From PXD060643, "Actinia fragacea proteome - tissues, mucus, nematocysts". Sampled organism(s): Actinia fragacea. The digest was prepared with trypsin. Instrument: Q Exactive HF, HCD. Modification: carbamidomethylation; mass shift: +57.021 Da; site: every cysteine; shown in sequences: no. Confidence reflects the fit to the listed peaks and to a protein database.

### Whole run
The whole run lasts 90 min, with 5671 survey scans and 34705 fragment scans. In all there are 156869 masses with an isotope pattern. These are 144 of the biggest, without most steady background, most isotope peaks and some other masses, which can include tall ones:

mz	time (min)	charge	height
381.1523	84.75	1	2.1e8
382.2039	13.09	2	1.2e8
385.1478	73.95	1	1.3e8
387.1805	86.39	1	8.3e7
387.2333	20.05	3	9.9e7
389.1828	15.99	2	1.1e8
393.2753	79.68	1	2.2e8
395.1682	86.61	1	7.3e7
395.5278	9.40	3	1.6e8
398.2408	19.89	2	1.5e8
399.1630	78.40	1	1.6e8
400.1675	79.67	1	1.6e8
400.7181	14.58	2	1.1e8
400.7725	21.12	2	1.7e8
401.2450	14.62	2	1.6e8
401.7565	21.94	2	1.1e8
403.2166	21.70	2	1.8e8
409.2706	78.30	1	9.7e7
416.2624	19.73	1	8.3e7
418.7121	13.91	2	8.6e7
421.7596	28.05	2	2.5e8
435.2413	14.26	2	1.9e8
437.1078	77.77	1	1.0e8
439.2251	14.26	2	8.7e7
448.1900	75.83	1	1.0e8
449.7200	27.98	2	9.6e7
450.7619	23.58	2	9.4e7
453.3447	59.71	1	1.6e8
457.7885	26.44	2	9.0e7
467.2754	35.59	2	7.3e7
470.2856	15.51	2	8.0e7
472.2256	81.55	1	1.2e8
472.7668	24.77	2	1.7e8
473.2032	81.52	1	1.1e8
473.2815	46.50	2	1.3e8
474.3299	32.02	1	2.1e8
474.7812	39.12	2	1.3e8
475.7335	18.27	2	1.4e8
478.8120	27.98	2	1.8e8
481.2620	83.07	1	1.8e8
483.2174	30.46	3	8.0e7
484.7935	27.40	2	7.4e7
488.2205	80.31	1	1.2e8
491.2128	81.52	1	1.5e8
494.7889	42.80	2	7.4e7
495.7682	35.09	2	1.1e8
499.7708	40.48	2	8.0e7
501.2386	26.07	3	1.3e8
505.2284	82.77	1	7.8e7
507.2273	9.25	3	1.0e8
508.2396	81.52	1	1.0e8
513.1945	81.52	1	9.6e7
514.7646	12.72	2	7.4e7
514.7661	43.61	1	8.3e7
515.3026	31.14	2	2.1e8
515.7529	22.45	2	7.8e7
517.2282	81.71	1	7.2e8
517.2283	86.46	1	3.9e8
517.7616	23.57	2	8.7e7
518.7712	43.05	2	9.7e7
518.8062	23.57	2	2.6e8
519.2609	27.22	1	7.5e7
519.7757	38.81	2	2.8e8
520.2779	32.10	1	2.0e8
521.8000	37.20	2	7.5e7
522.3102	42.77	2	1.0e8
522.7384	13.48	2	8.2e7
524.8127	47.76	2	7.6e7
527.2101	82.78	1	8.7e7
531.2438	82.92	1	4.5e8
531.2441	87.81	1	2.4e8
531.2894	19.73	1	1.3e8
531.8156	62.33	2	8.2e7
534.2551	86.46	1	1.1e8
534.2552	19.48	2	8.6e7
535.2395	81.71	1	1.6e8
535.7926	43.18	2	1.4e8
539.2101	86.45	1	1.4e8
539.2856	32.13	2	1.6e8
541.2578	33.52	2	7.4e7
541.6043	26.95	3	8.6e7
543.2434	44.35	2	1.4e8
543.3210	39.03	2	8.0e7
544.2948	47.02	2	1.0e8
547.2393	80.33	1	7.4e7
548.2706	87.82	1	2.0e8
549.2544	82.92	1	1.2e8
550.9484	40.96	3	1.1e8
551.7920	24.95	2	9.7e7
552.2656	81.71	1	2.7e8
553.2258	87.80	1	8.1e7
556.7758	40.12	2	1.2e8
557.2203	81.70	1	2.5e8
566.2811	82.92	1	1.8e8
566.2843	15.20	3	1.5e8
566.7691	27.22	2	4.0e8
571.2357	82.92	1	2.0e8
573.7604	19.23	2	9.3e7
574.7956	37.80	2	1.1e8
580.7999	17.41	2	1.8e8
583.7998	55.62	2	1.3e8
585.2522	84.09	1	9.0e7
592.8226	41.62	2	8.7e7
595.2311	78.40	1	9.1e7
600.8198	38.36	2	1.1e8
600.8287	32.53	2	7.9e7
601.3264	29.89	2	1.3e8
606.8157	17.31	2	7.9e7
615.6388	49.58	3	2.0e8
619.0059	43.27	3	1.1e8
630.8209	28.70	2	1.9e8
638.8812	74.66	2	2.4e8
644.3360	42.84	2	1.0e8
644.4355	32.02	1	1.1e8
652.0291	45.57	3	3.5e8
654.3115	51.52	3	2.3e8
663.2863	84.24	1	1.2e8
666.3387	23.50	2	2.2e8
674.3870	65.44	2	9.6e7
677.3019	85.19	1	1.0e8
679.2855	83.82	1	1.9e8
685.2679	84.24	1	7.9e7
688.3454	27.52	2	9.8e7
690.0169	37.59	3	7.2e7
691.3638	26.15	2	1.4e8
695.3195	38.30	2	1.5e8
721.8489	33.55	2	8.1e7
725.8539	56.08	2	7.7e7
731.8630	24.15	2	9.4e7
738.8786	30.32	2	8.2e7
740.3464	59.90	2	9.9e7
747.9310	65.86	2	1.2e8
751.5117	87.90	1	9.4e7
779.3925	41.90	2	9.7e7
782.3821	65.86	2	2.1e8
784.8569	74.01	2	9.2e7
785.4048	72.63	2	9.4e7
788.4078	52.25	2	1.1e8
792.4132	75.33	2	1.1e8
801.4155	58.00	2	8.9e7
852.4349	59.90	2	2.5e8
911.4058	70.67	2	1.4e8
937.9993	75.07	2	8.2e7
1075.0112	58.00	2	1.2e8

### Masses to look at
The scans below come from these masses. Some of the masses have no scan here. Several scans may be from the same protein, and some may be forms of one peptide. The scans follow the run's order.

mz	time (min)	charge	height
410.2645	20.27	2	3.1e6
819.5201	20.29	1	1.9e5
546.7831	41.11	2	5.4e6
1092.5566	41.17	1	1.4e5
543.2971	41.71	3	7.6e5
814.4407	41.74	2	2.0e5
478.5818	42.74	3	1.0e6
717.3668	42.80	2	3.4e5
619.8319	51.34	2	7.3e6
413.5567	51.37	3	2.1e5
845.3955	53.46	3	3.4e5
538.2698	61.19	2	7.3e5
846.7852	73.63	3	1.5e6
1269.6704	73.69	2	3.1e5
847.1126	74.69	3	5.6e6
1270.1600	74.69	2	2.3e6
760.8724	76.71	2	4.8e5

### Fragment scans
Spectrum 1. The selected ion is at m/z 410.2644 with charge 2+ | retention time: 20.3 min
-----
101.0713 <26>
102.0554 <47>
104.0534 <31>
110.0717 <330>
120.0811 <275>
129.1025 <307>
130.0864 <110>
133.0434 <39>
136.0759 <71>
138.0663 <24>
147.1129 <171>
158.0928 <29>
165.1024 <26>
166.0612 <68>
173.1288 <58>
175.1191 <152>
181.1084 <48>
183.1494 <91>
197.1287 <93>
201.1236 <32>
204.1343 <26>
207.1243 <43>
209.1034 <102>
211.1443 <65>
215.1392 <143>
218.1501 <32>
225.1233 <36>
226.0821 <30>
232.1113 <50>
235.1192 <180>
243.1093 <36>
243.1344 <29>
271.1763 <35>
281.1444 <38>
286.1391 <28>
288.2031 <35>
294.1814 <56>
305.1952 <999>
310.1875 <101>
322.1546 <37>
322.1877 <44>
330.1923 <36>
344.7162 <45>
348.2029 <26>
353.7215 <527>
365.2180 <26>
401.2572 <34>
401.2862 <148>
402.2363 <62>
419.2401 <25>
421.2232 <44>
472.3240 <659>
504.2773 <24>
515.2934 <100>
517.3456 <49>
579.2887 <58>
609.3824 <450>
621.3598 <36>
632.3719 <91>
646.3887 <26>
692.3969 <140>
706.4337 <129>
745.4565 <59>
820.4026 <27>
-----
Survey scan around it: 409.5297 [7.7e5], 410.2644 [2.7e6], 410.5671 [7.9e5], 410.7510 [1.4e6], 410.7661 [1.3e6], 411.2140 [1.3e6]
Fragment matches: 110.0717 (immonium H) | 158.0928 (y1-NH3) | 175.1191 (y1) | 181.1084 (a2) | 209.1034 (b2) | 271.1763 (y2-NH3) | 288.2031 (y2) | 401.2572 (precursor-H2O(2+)) | 401.2862 (y3) | 419.2401 (b4)
Peptide call: HAPLLIR
Assignment confidence: probable, 85%
Runners-up: none found
Source protein: Uncharacterized protein LOC116292226 (LOC116292226, A0A6P8HHP9, Actinia tenebrosa)

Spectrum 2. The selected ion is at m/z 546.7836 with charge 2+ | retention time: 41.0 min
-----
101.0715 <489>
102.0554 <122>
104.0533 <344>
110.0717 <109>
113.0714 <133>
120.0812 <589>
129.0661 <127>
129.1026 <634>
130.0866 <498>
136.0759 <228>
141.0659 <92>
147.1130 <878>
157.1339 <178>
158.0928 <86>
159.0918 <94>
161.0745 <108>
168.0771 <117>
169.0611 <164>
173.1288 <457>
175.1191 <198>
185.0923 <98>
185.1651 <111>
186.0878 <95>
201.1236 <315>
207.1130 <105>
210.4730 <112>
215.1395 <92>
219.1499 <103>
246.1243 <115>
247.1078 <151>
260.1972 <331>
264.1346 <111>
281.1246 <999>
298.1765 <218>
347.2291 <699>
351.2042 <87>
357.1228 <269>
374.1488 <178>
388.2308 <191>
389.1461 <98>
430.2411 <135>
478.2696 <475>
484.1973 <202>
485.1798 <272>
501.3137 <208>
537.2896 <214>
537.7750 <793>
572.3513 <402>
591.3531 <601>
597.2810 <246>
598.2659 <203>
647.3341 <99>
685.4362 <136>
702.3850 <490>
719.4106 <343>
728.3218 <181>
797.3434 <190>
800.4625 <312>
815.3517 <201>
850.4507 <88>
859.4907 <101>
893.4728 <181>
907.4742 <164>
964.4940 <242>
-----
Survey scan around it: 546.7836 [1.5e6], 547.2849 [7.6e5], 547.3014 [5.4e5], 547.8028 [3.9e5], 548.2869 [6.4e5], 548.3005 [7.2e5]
Fragment matches: 101.0715 (a1) | 104.0533 (immonium M) | 129.1026 (y1-H2O) | 130.0866 (y1-NH3) | 147.1130 (y1) | 158.0928 (a2) | 168.0771 (b2-H2O) | 169.0611 (b2-NH3) | 173.1288 (int. SL-CO) | 186.0878 (b2) | 201.1236 (int. SL) | 260.1972 (y2) | 347.2291 (y3) | 351.2042 (y6-H2O(2+)) | 357.1228 (b4-NH3) | 374.1488 (b4) | 478.2696 (y4) | 484.1973 (b5-H2O) | 485.1798 (b5-NH3) | 537.7750 (precursor-H2O(2+)) | 591.3531 (y5) | 597.2810 (b6-H2O) | 598.2659 (b6-NH3) | 702.3850 (y6-NH3) | 719.4106 (y6) | 728.3218 (b7-H2O) | 815.3517 (b8-H2O) | 850.4507 (y7) | 907.4742 (y8) | 964.4940 (y9)
Peptide call: QGGMQLMSLK
Assignment confidence: confident, 99%
Runners-up: none found
Source protein: Metalloendopeptidase (LOC116293897, A0A6P8HLH9, Actinia tenebrosa)

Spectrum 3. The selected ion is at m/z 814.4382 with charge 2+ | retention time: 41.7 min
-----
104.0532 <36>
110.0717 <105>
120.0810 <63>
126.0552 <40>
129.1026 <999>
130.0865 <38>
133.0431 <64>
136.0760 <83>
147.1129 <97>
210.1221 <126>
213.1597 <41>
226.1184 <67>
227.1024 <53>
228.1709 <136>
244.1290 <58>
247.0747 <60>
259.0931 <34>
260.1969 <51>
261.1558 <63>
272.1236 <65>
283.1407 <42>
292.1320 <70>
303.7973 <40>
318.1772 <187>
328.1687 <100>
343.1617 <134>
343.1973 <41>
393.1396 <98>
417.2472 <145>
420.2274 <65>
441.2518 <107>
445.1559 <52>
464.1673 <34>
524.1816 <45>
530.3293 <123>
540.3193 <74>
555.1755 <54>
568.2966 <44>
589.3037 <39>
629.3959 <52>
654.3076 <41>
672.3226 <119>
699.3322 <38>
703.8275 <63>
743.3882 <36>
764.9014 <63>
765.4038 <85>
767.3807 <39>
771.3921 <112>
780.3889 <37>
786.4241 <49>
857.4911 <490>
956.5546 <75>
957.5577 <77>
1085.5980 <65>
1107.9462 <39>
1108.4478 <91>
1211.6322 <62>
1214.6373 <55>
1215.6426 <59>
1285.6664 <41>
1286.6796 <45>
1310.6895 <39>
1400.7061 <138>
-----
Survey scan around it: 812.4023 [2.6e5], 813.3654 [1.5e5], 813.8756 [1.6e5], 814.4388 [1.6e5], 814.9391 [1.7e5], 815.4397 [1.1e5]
Fragment matches: 104.0532 (immonium M) | 129.1026 (y1-H2O) | 130.0865 (y1-NH3) | 147.1129 (y1) | 228.1709 (b2) | 244.1290 (y2-NH3) | 261.1558 (y2) | 318.1772 (y3) | 328.1687 (int. VPM) | 343.1973 (b3) | 417.2472 (y4) | 441.2518 (int. PMVL) | 445.1559 (int. DAEE) | 530.3293 (y5) | 540.3193 (int. PMVLV) | 629.3959 (y6) | 654.3076 (b6-H2O) | 672.3226 (b6) | 743.3882 (a7) | 764.9014 (y14(2+)) | 765.4038 (y14(2+) M+1) | 771.3921 (b7) | 857.4911 (y8) | 956.5546 (y9) | 957.5577 (y9 M+1) | 1085.5980 (y10) | 1211.6322 (b11) | 1214.6373 (y11) | 1215.6426 (y11 M+1) | 1285.6664 (y12) | 1286.6796 (y12 M+1) | 1310.6895 (b12) | 1400.7061 (y13)
Peptide call: VKDAEEVPMVLVGNK
Assignment confidence: confident, 99%
Runners-up: none found
Source protein: small monomeric GTPase (LOC116286412, A0A6P8GX05, Actinia tenebrosa)

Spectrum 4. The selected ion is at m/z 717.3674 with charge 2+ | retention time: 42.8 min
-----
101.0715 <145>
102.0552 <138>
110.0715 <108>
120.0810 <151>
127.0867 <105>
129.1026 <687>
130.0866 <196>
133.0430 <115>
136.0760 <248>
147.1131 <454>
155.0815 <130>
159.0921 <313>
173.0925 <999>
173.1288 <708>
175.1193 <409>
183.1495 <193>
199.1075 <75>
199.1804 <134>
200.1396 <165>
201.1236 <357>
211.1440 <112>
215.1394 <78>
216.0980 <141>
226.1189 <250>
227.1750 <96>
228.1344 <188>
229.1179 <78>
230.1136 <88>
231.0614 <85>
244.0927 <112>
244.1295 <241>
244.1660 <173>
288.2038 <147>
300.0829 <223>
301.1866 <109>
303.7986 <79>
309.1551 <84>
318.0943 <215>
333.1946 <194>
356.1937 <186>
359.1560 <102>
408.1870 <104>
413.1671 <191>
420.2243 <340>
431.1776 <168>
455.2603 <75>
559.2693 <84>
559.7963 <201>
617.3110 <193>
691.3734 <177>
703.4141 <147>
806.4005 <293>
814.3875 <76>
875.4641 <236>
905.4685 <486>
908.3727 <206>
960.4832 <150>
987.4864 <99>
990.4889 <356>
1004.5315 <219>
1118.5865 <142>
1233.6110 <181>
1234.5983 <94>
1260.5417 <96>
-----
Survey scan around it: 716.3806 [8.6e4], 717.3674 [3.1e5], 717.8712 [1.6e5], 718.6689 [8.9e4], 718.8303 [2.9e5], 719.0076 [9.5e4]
Fragment matches: 129.1026 (y1-H2O) | 130.0866 (y1-NH3) | 147.1131 (y1) | 159.0921 (immonium W) | 173.1288 (a2) | 201.1236 (b2) | 333.1946 (y2) | 359.1560 (int. DKD) | 420.2243 (y3) | 559.2693 (b5) | 559.7963 (y10(2+)) | 617.3110 (y11(2+)) | 703.4141 (y6) | 875.4641 (y8) | 990.4889 (y9) | 1118.5865 (y10) | 1233.6110 (y11)
Peptide call: SIDKDGDGLISWK
Assignment confidence: confident, 99%
Runners-up: none found
Source protein: 45 kDa calcium-binding protein (LOC116293899, A0A6P8HX42, Actinia tenebrosa)

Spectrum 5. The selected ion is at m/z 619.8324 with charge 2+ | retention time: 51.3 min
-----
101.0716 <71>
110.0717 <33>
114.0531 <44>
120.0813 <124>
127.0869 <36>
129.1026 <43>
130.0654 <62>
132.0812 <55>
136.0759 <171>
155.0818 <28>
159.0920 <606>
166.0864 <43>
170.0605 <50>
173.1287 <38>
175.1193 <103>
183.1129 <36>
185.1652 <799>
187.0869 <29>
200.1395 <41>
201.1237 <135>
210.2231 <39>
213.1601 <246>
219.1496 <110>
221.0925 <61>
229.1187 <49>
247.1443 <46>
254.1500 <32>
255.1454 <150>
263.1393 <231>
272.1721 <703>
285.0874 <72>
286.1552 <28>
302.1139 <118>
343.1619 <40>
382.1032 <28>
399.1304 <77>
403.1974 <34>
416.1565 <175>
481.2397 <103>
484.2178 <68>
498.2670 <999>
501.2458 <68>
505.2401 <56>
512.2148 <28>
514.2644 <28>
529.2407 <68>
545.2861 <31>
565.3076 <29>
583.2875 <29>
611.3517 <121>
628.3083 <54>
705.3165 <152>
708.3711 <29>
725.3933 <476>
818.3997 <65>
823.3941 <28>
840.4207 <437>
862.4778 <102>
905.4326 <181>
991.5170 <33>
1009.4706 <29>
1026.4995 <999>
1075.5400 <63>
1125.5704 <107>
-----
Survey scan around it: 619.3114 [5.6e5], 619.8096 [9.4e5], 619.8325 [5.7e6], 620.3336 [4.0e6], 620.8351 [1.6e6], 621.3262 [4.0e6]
Fragment matches: 159.0920 (immonium W) | 175.1193 (y1) | 185.1652 (a2) | 213.1601 (b2) | 255.1454 (y2-NH3) | 272.1721 (y2) | 286.1552 (int. VW) | 302.1139 (int. WD) | 343.1619 (int. DNI) | 416.1565 (int. WDN) | 481.2397 (y4-NH3) | 498.2670 (y4) | 505.2401 (y8-NH3(2+)) | 514.2644 (b4) | 529.2407 (int. WDNI) | 611.3517 (y5) | 628.3083 (b5) | 708.3711 (y6-NH3) | 725.3933 (y6) | 823.3941 (y7-NH3) | 840.4207 (y7) | 1009.4706 (y8-NH3) | 1026.4995 (y8) | 1125.5704 (y9)
Peptide call: IVWDNIPEPR
Assignment confidence: confident, 99%
Runners-up: none found
Source protein: Metalloendopeptidase (LOC116293897, A0A6P8HLH9, Actinia tenebrosa)

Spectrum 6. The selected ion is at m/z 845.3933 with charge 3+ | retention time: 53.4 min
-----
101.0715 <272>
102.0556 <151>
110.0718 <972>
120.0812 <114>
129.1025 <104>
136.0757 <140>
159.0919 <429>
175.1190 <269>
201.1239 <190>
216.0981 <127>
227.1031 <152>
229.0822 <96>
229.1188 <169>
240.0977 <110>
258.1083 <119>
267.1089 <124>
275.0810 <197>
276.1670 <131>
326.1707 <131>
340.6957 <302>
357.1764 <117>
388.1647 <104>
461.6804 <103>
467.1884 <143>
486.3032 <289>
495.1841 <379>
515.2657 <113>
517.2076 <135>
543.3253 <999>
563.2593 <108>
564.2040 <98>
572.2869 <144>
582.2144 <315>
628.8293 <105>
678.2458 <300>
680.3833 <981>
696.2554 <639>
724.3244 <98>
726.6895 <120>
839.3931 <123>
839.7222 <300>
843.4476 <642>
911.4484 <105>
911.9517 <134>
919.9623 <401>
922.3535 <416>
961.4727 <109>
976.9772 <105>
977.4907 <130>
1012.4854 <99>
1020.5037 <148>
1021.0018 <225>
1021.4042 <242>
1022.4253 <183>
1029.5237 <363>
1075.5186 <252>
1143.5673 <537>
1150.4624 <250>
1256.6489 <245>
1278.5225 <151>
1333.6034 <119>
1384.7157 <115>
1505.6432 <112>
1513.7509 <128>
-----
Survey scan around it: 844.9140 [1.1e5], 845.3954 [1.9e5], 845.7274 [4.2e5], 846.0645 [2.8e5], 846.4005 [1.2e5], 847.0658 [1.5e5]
Fragment matches: 101.0715 (immonium Q) | 102.0556 (immonium E) | 110.0718 (immonium H) | 136.0757 (immonium Y) | 159.0919 (immonium W) | 175.1190 (y1) | 201.1239 (int. EV-CO) | 227.1031 (int. PE) | 229.0822 (b2) | 229.1188 (int. EV) | 240.0977 (int. EQ-H2O) | 258.1083 (int. EQ) | 267.1089 (int. EH) | 276.1670 (y2) | 326.1707 (int. PEV) | 340.6957 (y6(2+)) | 357.1764 (int. VEQ) | 461.6804 (b8(2+)) | 467.1884 (a4) | 486.3032 (y4) | 495.1841 (b4) | 515.2657 (y8(2+)) | 543.3253 (y5) | 564.2040 (b5-H2O) | 572.2869 (y9(2+)) | 582.2144 (b5) | 628.8293 (y10(2+)) | 678.2458 (b6-H2O) | 680.3833 (y6) | 696.2554 (b6) | 839.3931 (precursor-H2O(3+)) | 839.7222 (precursor-NH3(3+)) | 843.4476 (y7) | 911.4484 (y15-NH3(2+)) | 911.9517 (y15-NH3(2+) M+1) | 919.9623 (y15(2+)) | 922.3535 (b8) | 976.9772 (y16(2+)) | 1020.5037 (y17(2+)) | 1021.0018 (y17(2+) M+1) | 1029.5237 (y8) | 1143.5673 (y9) | 1150.4624 (b10) | 1256.6489 (y10) | 1278.5225 (b11) | 1384.7157 (y11) | 1505.6432 (b13) | 1513.7509 (y12)
Peptide call: (+42.01)-ADEHSNPEVEQLNWYHGPITR
Assignment confidence: confident, 99%
Runners-up: none found
Source protein: Dual adapter for phosphotyrosine and 3-phosphotyrosine and 3-phosphoinositide-like isoform X1 (LOC116299116, A0A6P8I8N8, Actinia tenebrosa)

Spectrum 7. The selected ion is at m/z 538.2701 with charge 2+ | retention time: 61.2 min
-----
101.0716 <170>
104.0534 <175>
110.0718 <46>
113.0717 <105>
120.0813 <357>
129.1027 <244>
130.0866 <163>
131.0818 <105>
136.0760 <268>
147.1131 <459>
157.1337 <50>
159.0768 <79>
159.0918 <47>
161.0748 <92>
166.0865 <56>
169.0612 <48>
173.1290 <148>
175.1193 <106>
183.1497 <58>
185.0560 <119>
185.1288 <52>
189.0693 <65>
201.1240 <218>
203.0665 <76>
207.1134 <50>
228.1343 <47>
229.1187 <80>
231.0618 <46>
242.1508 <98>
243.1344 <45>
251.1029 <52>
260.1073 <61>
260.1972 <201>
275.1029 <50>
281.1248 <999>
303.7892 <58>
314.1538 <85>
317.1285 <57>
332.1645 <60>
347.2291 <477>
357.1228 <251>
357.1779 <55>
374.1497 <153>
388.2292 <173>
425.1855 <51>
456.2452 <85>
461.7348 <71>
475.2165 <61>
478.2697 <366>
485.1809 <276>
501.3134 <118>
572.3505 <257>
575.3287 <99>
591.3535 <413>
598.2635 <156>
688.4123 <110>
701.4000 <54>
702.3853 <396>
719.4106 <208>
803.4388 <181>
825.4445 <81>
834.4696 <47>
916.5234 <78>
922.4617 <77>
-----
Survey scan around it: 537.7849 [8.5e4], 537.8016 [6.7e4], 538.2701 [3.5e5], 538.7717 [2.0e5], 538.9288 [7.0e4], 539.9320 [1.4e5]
Compared with scan 2, the neutral mass is about 17.03 Da lighter. Recurring here: scan 2's y1, y2, y3, y4, y5 and y6. Moved by the same mass: scan 2's b2 to 169.0612, b4 to 357.1228.
Fragment matches: 101.0716 (immonium Q) | 104.0534 (immonium M) | 129.1027 (y1-H2O) | 130.0866 (y1-NH3) | 147.1131 (y1) | 169.0612 (b2) | 260.1972 (y2) | 314.1538 (int. LMS-H2O) | 317.1285 (int. GMQ) | 332.1645 (int. LMS) | 347.2291 (y3) | 357.1228 (b4) | 374.1497 (int. GGMQ) | 478.2697 (y4) | 485.1809 (b5) | 591.3535 (y5) | 598.2635 (b6) | 701.4000 (y6-H2O) | 702.3853 (y6-NH3) | 719.4106 (y6)
Peptide call: (-17.03)-QGGMQLMSLK
Assignment confidence: confident, 99%
Runners-up: none found
Source protein: Metalloendopeptidase (LOC116293897, A0A6P8HLH9, Actinia tenebrosa)

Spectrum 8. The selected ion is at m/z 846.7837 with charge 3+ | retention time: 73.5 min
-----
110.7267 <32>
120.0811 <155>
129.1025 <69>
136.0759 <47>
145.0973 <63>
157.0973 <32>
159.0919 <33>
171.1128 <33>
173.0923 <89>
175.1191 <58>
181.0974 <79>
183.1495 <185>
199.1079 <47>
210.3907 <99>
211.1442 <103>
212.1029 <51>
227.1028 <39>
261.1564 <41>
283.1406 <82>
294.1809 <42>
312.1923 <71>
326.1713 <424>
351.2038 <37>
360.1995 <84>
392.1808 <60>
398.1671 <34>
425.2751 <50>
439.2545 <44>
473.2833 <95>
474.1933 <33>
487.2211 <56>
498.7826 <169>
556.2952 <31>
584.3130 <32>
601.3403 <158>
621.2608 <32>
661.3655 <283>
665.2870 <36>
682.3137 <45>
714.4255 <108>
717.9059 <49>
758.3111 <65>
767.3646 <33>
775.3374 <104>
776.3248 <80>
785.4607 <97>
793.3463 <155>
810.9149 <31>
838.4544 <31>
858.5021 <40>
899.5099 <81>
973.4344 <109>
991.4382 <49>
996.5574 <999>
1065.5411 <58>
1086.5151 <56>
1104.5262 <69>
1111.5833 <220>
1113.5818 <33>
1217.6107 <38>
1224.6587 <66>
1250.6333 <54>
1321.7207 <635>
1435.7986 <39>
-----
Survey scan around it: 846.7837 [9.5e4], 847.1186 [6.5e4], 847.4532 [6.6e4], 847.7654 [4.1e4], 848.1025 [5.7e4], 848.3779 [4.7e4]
Fragment matches: 120.0811 (immonium F) | 145.0973 (a2) | 171.1128 (int. LG) | 173.0923 (b2) | 175.1191 (y1) | 181.0974 (int. PT-H2O) | 183.1495 (int. IP-CO) | 199.1079 (int. PT) | 211.1442 (int. IP) | 212.1029 (int. PN) | 283.1406 (int. GQP) | 294.1809 (int. PTI-H2O) | 312.1923 (int. PTI) | 326.1713 (int. PLD) | 360.1995 (y3) | 398.1671 (int. DPNA) | 425.2751 (int. PTII) | 439.2545 (int. IPLD) | 473.2833 (y4) | 498.7826 (y9(2+)) | 556.2952 (y10(2+)) | 584.3130 (y5-NH3) | 601.3403 (y5) | 661.3655 (y12(2+)) | 665.2870 (b7) | 714.4255 (y6) | 717.9059 (y13(2+)) | 775.3374 (b8-H2O) | 776.3248 (b8-NH3) | 785.4607 (y7) | 793.3463 (b8) | 899.5099 (y8) | 973.4344 (b10-H2O) | 991.4382 (b10) | 996.5574 (y9) | 1086.5151 (b11-H2O) | 1104.5262 (b11) | 1111.5833 (y10) | 1217.6107 (b12) | 1224.6587 (y11) | 1321.7207 (y12)
Peptide call: TAFSSNGQPTIIPLDPNAIQLGQR
Assignment confidence: confident, 99%
Runners-up: none found
Source protein: Metalloendopeptidase (LOC116293897, A0A6P8HLH9, Actinia tenebrosa)

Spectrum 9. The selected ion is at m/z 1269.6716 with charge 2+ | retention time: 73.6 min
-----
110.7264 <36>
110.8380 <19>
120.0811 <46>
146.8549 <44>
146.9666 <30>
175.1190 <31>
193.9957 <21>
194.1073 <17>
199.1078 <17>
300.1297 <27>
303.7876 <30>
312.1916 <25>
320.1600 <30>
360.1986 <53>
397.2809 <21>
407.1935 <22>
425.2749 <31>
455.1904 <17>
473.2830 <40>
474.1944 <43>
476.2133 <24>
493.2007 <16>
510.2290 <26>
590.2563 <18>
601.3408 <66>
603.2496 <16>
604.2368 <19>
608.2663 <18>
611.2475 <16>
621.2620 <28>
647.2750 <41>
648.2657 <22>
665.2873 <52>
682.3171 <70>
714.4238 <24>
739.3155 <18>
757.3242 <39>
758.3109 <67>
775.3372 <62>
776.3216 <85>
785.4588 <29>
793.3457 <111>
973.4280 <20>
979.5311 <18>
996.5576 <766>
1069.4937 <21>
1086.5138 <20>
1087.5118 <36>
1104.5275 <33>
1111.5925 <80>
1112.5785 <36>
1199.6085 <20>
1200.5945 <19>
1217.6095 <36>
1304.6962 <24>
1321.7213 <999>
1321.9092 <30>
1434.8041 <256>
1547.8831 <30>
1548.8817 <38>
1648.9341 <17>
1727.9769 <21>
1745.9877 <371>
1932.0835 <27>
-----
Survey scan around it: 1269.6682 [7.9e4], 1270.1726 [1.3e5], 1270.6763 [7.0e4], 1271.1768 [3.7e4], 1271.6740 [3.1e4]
Same neutral mass as scan 8, at another charge and at about the same time. Shared peaks include that scan's y3, y4, y5, y6, y7, y9, y10 and y12.
Fragment matches: 120.0811 (immonium F) | 175.1190 (y1) | 199.1078 (int. PT) | 300.1297 (int. NGQ) | 312.1916 (int. PTI) | 320.1600 (b3) | 360.1986 (y3) | 407.1935 (b4) | 425.2749 (int. PTII) | 473.2830 (y4) | 476.2133 (b5-H2O) | 590.2563 (b6-H2O) | 601.3408 (y5) | 608.2663 (b6) | 647.2750 (b7-H2O) | 648.2657 (b7-NH3) | 665.2873 (b7) | 714.4238 (y6) | 775.3372 (b8-H2O) | 776.3216 (b8-NH3) | 785.4588 (y7) | 793.3457 (b8) | 973.4280 (b10-H2O) | 979.5311 (y9-NH3) | 996.5576 (y9) | 1086.5138 (b11-H2O) | 1087.5118 (b11-NH3) | 1104.5275 (b11) | 1111.5925 (y10) | 1199.6085 (b12-H2O) | 1200.5945 (b12-NH3) | 1217.6095 (b12) | 1304.6962 (y12-NH3) | 1321.7213 (y12) | 1434.8041 (y13) | 1547.8831 (y14) | 1548.8817 (y14 M+1) | 1648.9341 (y15) | 1727.9769 (y16-H2O) | 1745.9877 (y16)
Peptide call: TAFSSNGQPTIIPLDPNAIQLGQR
Assignment confidence: confident, 99%
Runners-up: none found
Source protein: Metalloendopeptidase (LOC116293897, A0A6P8HLH9, Actinia tenebrosa)

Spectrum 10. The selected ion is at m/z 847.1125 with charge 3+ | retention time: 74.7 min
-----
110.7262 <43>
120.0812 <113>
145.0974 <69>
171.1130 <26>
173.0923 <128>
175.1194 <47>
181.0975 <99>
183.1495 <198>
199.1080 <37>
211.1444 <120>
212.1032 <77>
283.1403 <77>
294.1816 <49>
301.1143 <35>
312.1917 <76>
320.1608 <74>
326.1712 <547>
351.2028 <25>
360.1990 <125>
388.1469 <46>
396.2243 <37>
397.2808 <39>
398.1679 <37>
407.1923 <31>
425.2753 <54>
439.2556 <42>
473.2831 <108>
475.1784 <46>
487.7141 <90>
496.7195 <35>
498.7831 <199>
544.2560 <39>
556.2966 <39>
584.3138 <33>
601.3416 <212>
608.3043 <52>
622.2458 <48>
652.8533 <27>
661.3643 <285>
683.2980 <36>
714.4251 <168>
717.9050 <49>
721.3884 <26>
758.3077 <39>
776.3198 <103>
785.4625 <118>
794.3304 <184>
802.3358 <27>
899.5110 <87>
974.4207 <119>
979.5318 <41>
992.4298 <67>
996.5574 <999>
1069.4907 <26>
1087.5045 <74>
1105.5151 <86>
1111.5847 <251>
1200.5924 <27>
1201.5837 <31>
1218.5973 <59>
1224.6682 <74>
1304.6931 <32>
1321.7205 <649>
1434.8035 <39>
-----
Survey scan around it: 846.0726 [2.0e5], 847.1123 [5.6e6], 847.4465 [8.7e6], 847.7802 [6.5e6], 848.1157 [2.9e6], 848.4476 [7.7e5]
Against scan 8, the neutral mass is about 0.99 Da heavier. Recurring here: that scan's y9, y9(2+), y10, y10(2+), y11, y12, y12(2+) and y13(2+). Shifted by that mass: that scan's b8 to 794.3304, b10 to 992.4298, b11 to 1105.5151, b12 to 1218.5973.
Fragment matches: 120.0812 (immonium F) | 145.0974 (a2) | 171.1130 (int. LG) | 173.0923 (b2) | 175.1194 (y1) | 181.0975 (int. PT-H2O) | 183.1495 (int. IP-CO) | 199.1080 (int. PT) | 211.1444 (int. IP) | 212.1032 (int. PN) | 283.1403 (int. GQP) | 294.1816 (int. PTI-H2O) | 301.1143 (int. N(+0.98)GQ) | 312.1917 (int. PTI) | 320.1608 (b3) | 326.1712 (int. PLD) | 360.1990 (y3) | 388.1469 (int. SN(+0.98)GQ) | 396.2243 (int. PNAI) | 398.1679 (int. N(+0.98)GQP) | 407.1923 (b4) | 425.2753 (int. PTII) | 439.2556 (int. IPLD) | 473.2831 (y4) | 498.7831 (y9(2+)) | 556.2966 (y10(2+)) | 584.3138 (y5-NH3) | 601.3416 (y5) | 608.3043 (int. PLDPNA) | 652.8533 (y12-NH3(2+)) | 661.3643 (y12(2+)) | 714.4251 (y6) | 717.9050 (y13(2+)) | 776.3198 (b8-H2O) | 785.4625 (y7) | 794.3304 (b8) | 899.5110 (y8) | 974.4207 (b10-H2O) | 979.5318 (y9-NH3) | 992.4298 (b10) | 996.5574 (y9) | 1087.5045 (b11-H2O) | 1105.5151 (b11) | 1111.5847 (y10) | 1200.5924 (b12-H2O) | 1201.5837 (b12-NH3) | 1218.5973 (b12) | 1224.6682 (y11) | 1304.6931 (y12-NH3) | 1321.7205 (y12) | 1434.8035 (y13)
Peptide call: TAFSSN(+0.98)GQPTIIPLDPNAIQLGQR
Assignment confidence: probable, 90%
Runners-up: TAFSSNGQ(+0.98)PTIIPLDPNAIQLGQR - unlikely, 5%
Source protein: Metalloendopeptidase (LOC116293897, A0A6P8HLH9, Actinia tenebrosa)

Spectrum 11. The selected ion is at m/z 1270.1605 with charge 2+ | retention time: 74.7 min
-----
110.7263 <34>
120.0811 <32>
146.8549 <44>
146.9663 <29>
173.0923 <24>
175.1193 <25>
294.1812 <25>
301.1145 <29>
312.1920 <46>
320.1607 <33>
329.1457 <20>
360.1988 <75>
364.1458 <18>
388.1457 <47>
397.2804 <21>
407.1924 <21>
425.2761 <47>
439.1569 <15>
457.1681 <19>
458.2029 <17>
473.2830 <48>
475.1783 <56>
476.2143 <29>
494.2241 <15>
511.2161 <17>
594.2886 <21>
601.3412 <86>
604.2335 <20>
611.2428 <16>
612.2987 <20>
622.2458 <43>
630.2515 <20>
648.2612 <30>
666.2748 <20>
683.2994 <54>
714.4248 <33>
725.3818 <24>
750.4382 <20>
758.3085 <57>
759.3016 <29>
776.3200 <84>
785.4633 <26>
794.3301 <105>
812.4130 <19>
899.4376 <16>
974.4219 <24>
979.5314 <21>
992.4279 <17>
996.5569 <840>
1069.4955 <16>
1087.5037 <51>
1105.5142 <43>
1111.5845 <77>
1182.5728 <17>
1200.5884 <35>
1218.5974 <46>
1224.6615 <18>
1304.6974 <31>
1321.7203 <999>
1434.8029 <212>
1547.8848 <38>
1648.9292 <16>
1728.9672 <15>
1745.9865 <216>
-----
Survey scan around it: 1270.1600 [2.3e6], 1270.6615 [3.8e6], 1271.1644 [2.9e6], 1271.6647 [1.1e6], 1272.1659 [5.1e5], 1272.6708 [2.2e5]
The same neutral mass as scan 10, in a different charge state and at about the same time. The peaks in common include scan 10's y5, y6, y7, y9, y10, y11, y12 and y13.
Fragment matches: 120.0811 (immonium F) | 173.0923 (b2) | 175.1193 (y1) | 294.1812 (int. PTI-H2O) | 301.1145 (int. N(+0.98)GQ) | 312.1920 (int. PTI) | 320.1607 (b3) | 360.1988 (y3) | 388.1457 (int. SN(+0.98)GQ) | 407.1924 (b4) | 425.2761 (int. PTII) | 473.2830 (y4) | 476.2143 (b5-H2O) | 494.2241 (b5) | 601.3412 (y5) | 648.2612 (b7-H2O) | 666.2748 (b7) | 714.4248 (y6) | 776.3200 (b8-H2O) | 785.4633 (y7) | 794.3301 (b8) | 974.4219 (b10-H2O) | 979.5314 (y9-NH3) | 992.4279 (b10) | 996.5569 (y9) | 1087.5037 (b11-H2O) | 1105.5142 (b11) | 1111.5845 (y10) | 1200.5884 (b12-H2O) | 1218.5974 (b12) | 1224.6615 (y11) | 1304.6974 (y12-NH3) | 1321.7203 (y12) | 1434.8029 (y13) | 1547.8848 (y14) | 1648.9292 (y15) | 1728.9672 (y16-NH3) | 1745.9865 (y16)
Peptide call: TAFSSN(+0.98)GQPTIIPLDPNAIQLGQR
Assignment confidence: confident, 98%
Runners-up: none found
Source protein: Metalloendopeptidase (LOC116293897, A0A6P8HLH9, Actinia tenebrosa)

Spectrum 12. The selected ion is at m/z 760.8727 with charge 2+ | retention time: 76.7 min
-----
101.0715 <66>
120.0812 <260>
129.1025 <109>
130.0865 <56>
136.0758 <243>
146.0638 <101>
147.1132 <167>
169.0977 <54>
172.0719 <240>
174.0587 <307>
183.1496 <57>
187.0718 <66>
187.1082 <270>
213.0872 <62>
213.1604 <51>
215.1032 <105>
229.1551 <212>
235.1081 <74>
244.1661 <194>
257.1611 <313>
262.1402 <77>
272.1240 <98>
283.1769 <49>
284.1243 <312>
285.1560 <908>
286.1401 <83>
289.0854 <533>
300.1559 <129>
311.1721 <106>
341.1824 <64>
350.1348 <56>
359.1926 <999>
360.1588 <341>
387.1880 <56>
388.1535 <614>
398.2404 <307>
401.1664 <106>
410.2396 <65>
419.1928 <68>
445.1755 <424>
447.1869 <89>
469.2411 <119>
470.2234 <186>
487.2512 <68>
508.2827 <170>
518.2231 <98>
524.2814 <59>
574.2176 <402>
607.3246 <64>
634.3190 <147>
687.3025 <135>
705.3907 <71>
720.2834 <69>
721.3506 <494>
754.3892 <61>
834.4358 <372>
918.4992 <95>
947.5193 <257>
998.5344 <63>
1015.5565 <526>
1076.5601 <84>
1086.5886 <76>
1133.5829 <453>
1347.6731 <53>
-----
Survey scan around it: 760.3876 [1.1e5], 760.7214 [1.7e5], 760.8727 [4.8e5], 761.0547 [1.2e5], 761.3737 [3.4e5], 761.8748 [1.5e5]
Fragment matches: 101.0715 (immonium Q) | 120.0812 (immonium F) | 129.1025 (y1-H2O) | 130.0865 (y1-NH3) | 146.0638 (a1) | 147.1132 (y1) | 174.0587 (b1) | 187.0718 (int. GE) | 187.1082 (int. DV-CO) | 213.0872 (int. PD) | 215.1032 (int. DV) | 235.1081 (int. SF) | 262.1402 (y2) | 272.1240 (int. DVG) | 286.1401 (int. VGE) | 289.0854 (b2) | 300.1559 (int. GEL) | 341.1824 (y3-H2O) | 359.1926 (y3) | 360.1588 (a3) | 388.1535 (b3) | 401.1664 (int. DVGE) | 445.1755 (b4) | 469.2411 (y4-H2O) | 470.2234 (y4-NH3) | 487.2512 (y4) | 574.2176 (b5) | 634.3190 (y5) | 687.3025 (b6) | 721.3506 (y6) | 834.4358 (y7) | 947.5193 (y8) | 1076.5601 (y9) | 1133.5829 (y10) | 1347.6731 (y12)
Peptide call: (+42.01)-MDVGELISFQPDK
Assignment confidence: confident, 99%
Runners-up: none found
Source protein: Beta-catenin-like protein 1 (LOC116289572, A0A6P8HA05, Actinia tenebrosa)

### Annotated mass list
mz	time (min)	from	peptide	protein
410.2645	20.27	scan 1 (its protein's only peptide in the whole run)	HAPLLIR	Uncharacterized protein LOC116292226 (A0A6P8HHP9) (rests on one peptide)
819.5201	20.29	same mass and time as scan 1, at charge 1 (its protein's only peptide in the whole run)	HAPLLIR	Uncharacterized protein LOC116292226 (A0A6P8HHP9) (rests on one peptide)
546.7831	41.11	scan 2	QGGMQLMSLK	Metalloendopeptidase (A0A6P8HLH9)
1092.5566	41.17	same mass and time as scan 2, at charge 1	QGGMQLMSLK	Metalloendopeptidase (A0A6P8HLH9)
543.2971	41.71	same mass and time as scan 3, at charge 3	VKDAEEVPMVLVGNK	small monomeric GTPase (A0A6P8GX05)
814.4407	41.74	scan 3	VKDAEEVPMVLVGNK	small monomeric GTPase (A0A6P8GX05)
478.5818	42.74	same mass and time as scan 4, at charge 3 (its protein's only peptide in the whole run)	SIDKDGDGLISWK	45 kDa calcium-binding protein (A0A6P8HX42) (rests on one peptide)
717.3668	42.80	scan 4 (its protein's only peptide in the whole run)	SIDKDGDGLISWK	45 kDa calcium-binding protein (A0A6P8HX42) (rests on one peptide)
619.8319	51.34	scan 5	IVWDNIPEPR	Metalloendopeptidase (A0A6P8HLH9)
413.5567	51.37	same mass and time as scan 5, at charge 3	IVWDNIPEPR	Metalloendopeptidase (A0A6P8HLH9)
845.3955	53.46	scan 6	(+42.01)-ADEHSNPEVEQLNWYHGPITR	Dual adapter for phosphotyrosine and 3-phosphotyrosine and 3-phosphoinositide-like isoform X1 (A0A6P8I8N8)
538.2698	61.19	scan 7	(-17.03)-QGGMQLMSLK	Metalloendopeptidase (A0A6P8HLH9)
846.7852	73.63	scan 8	TAFSSNGQPTIIPLDPNAIQLGQR	Metalloendopeptidase (A0A6P8HLH9)
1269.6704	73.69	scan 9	TAFSSNGQPTIIPLDPNAIQLGQR	Metalloendopeptidase (A0A6P8HLH9)
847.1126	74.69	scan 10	TAFSSN(+0.98)GQPTIIPLDPNAIQLGQR (site uncertain)	Metalloendopeptidase (A0A6P8HLH9)
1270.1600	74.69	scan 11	TAFSSN(+0.98)GQPTIIPLDPNAIQLGQR	Metalloendopeptidase (A0A6P8HLH9)
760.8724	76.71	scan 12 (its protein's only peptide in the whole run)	(+42.01)-MDVGELISFQPDK	Beta-catenin-like protein 1 (A0A6P8HA05) (rests on one peptide)

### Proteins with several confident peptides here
- Scans 2, 5, 7, 8, 9, 10 and 11: 3 peptides of Metalloendopeptidase (LOC116293897, A0A6P8HLH9, Actinia tenebrosa). These scans cover residues 131-140, 174-183 and 213-236 of its 436 residues.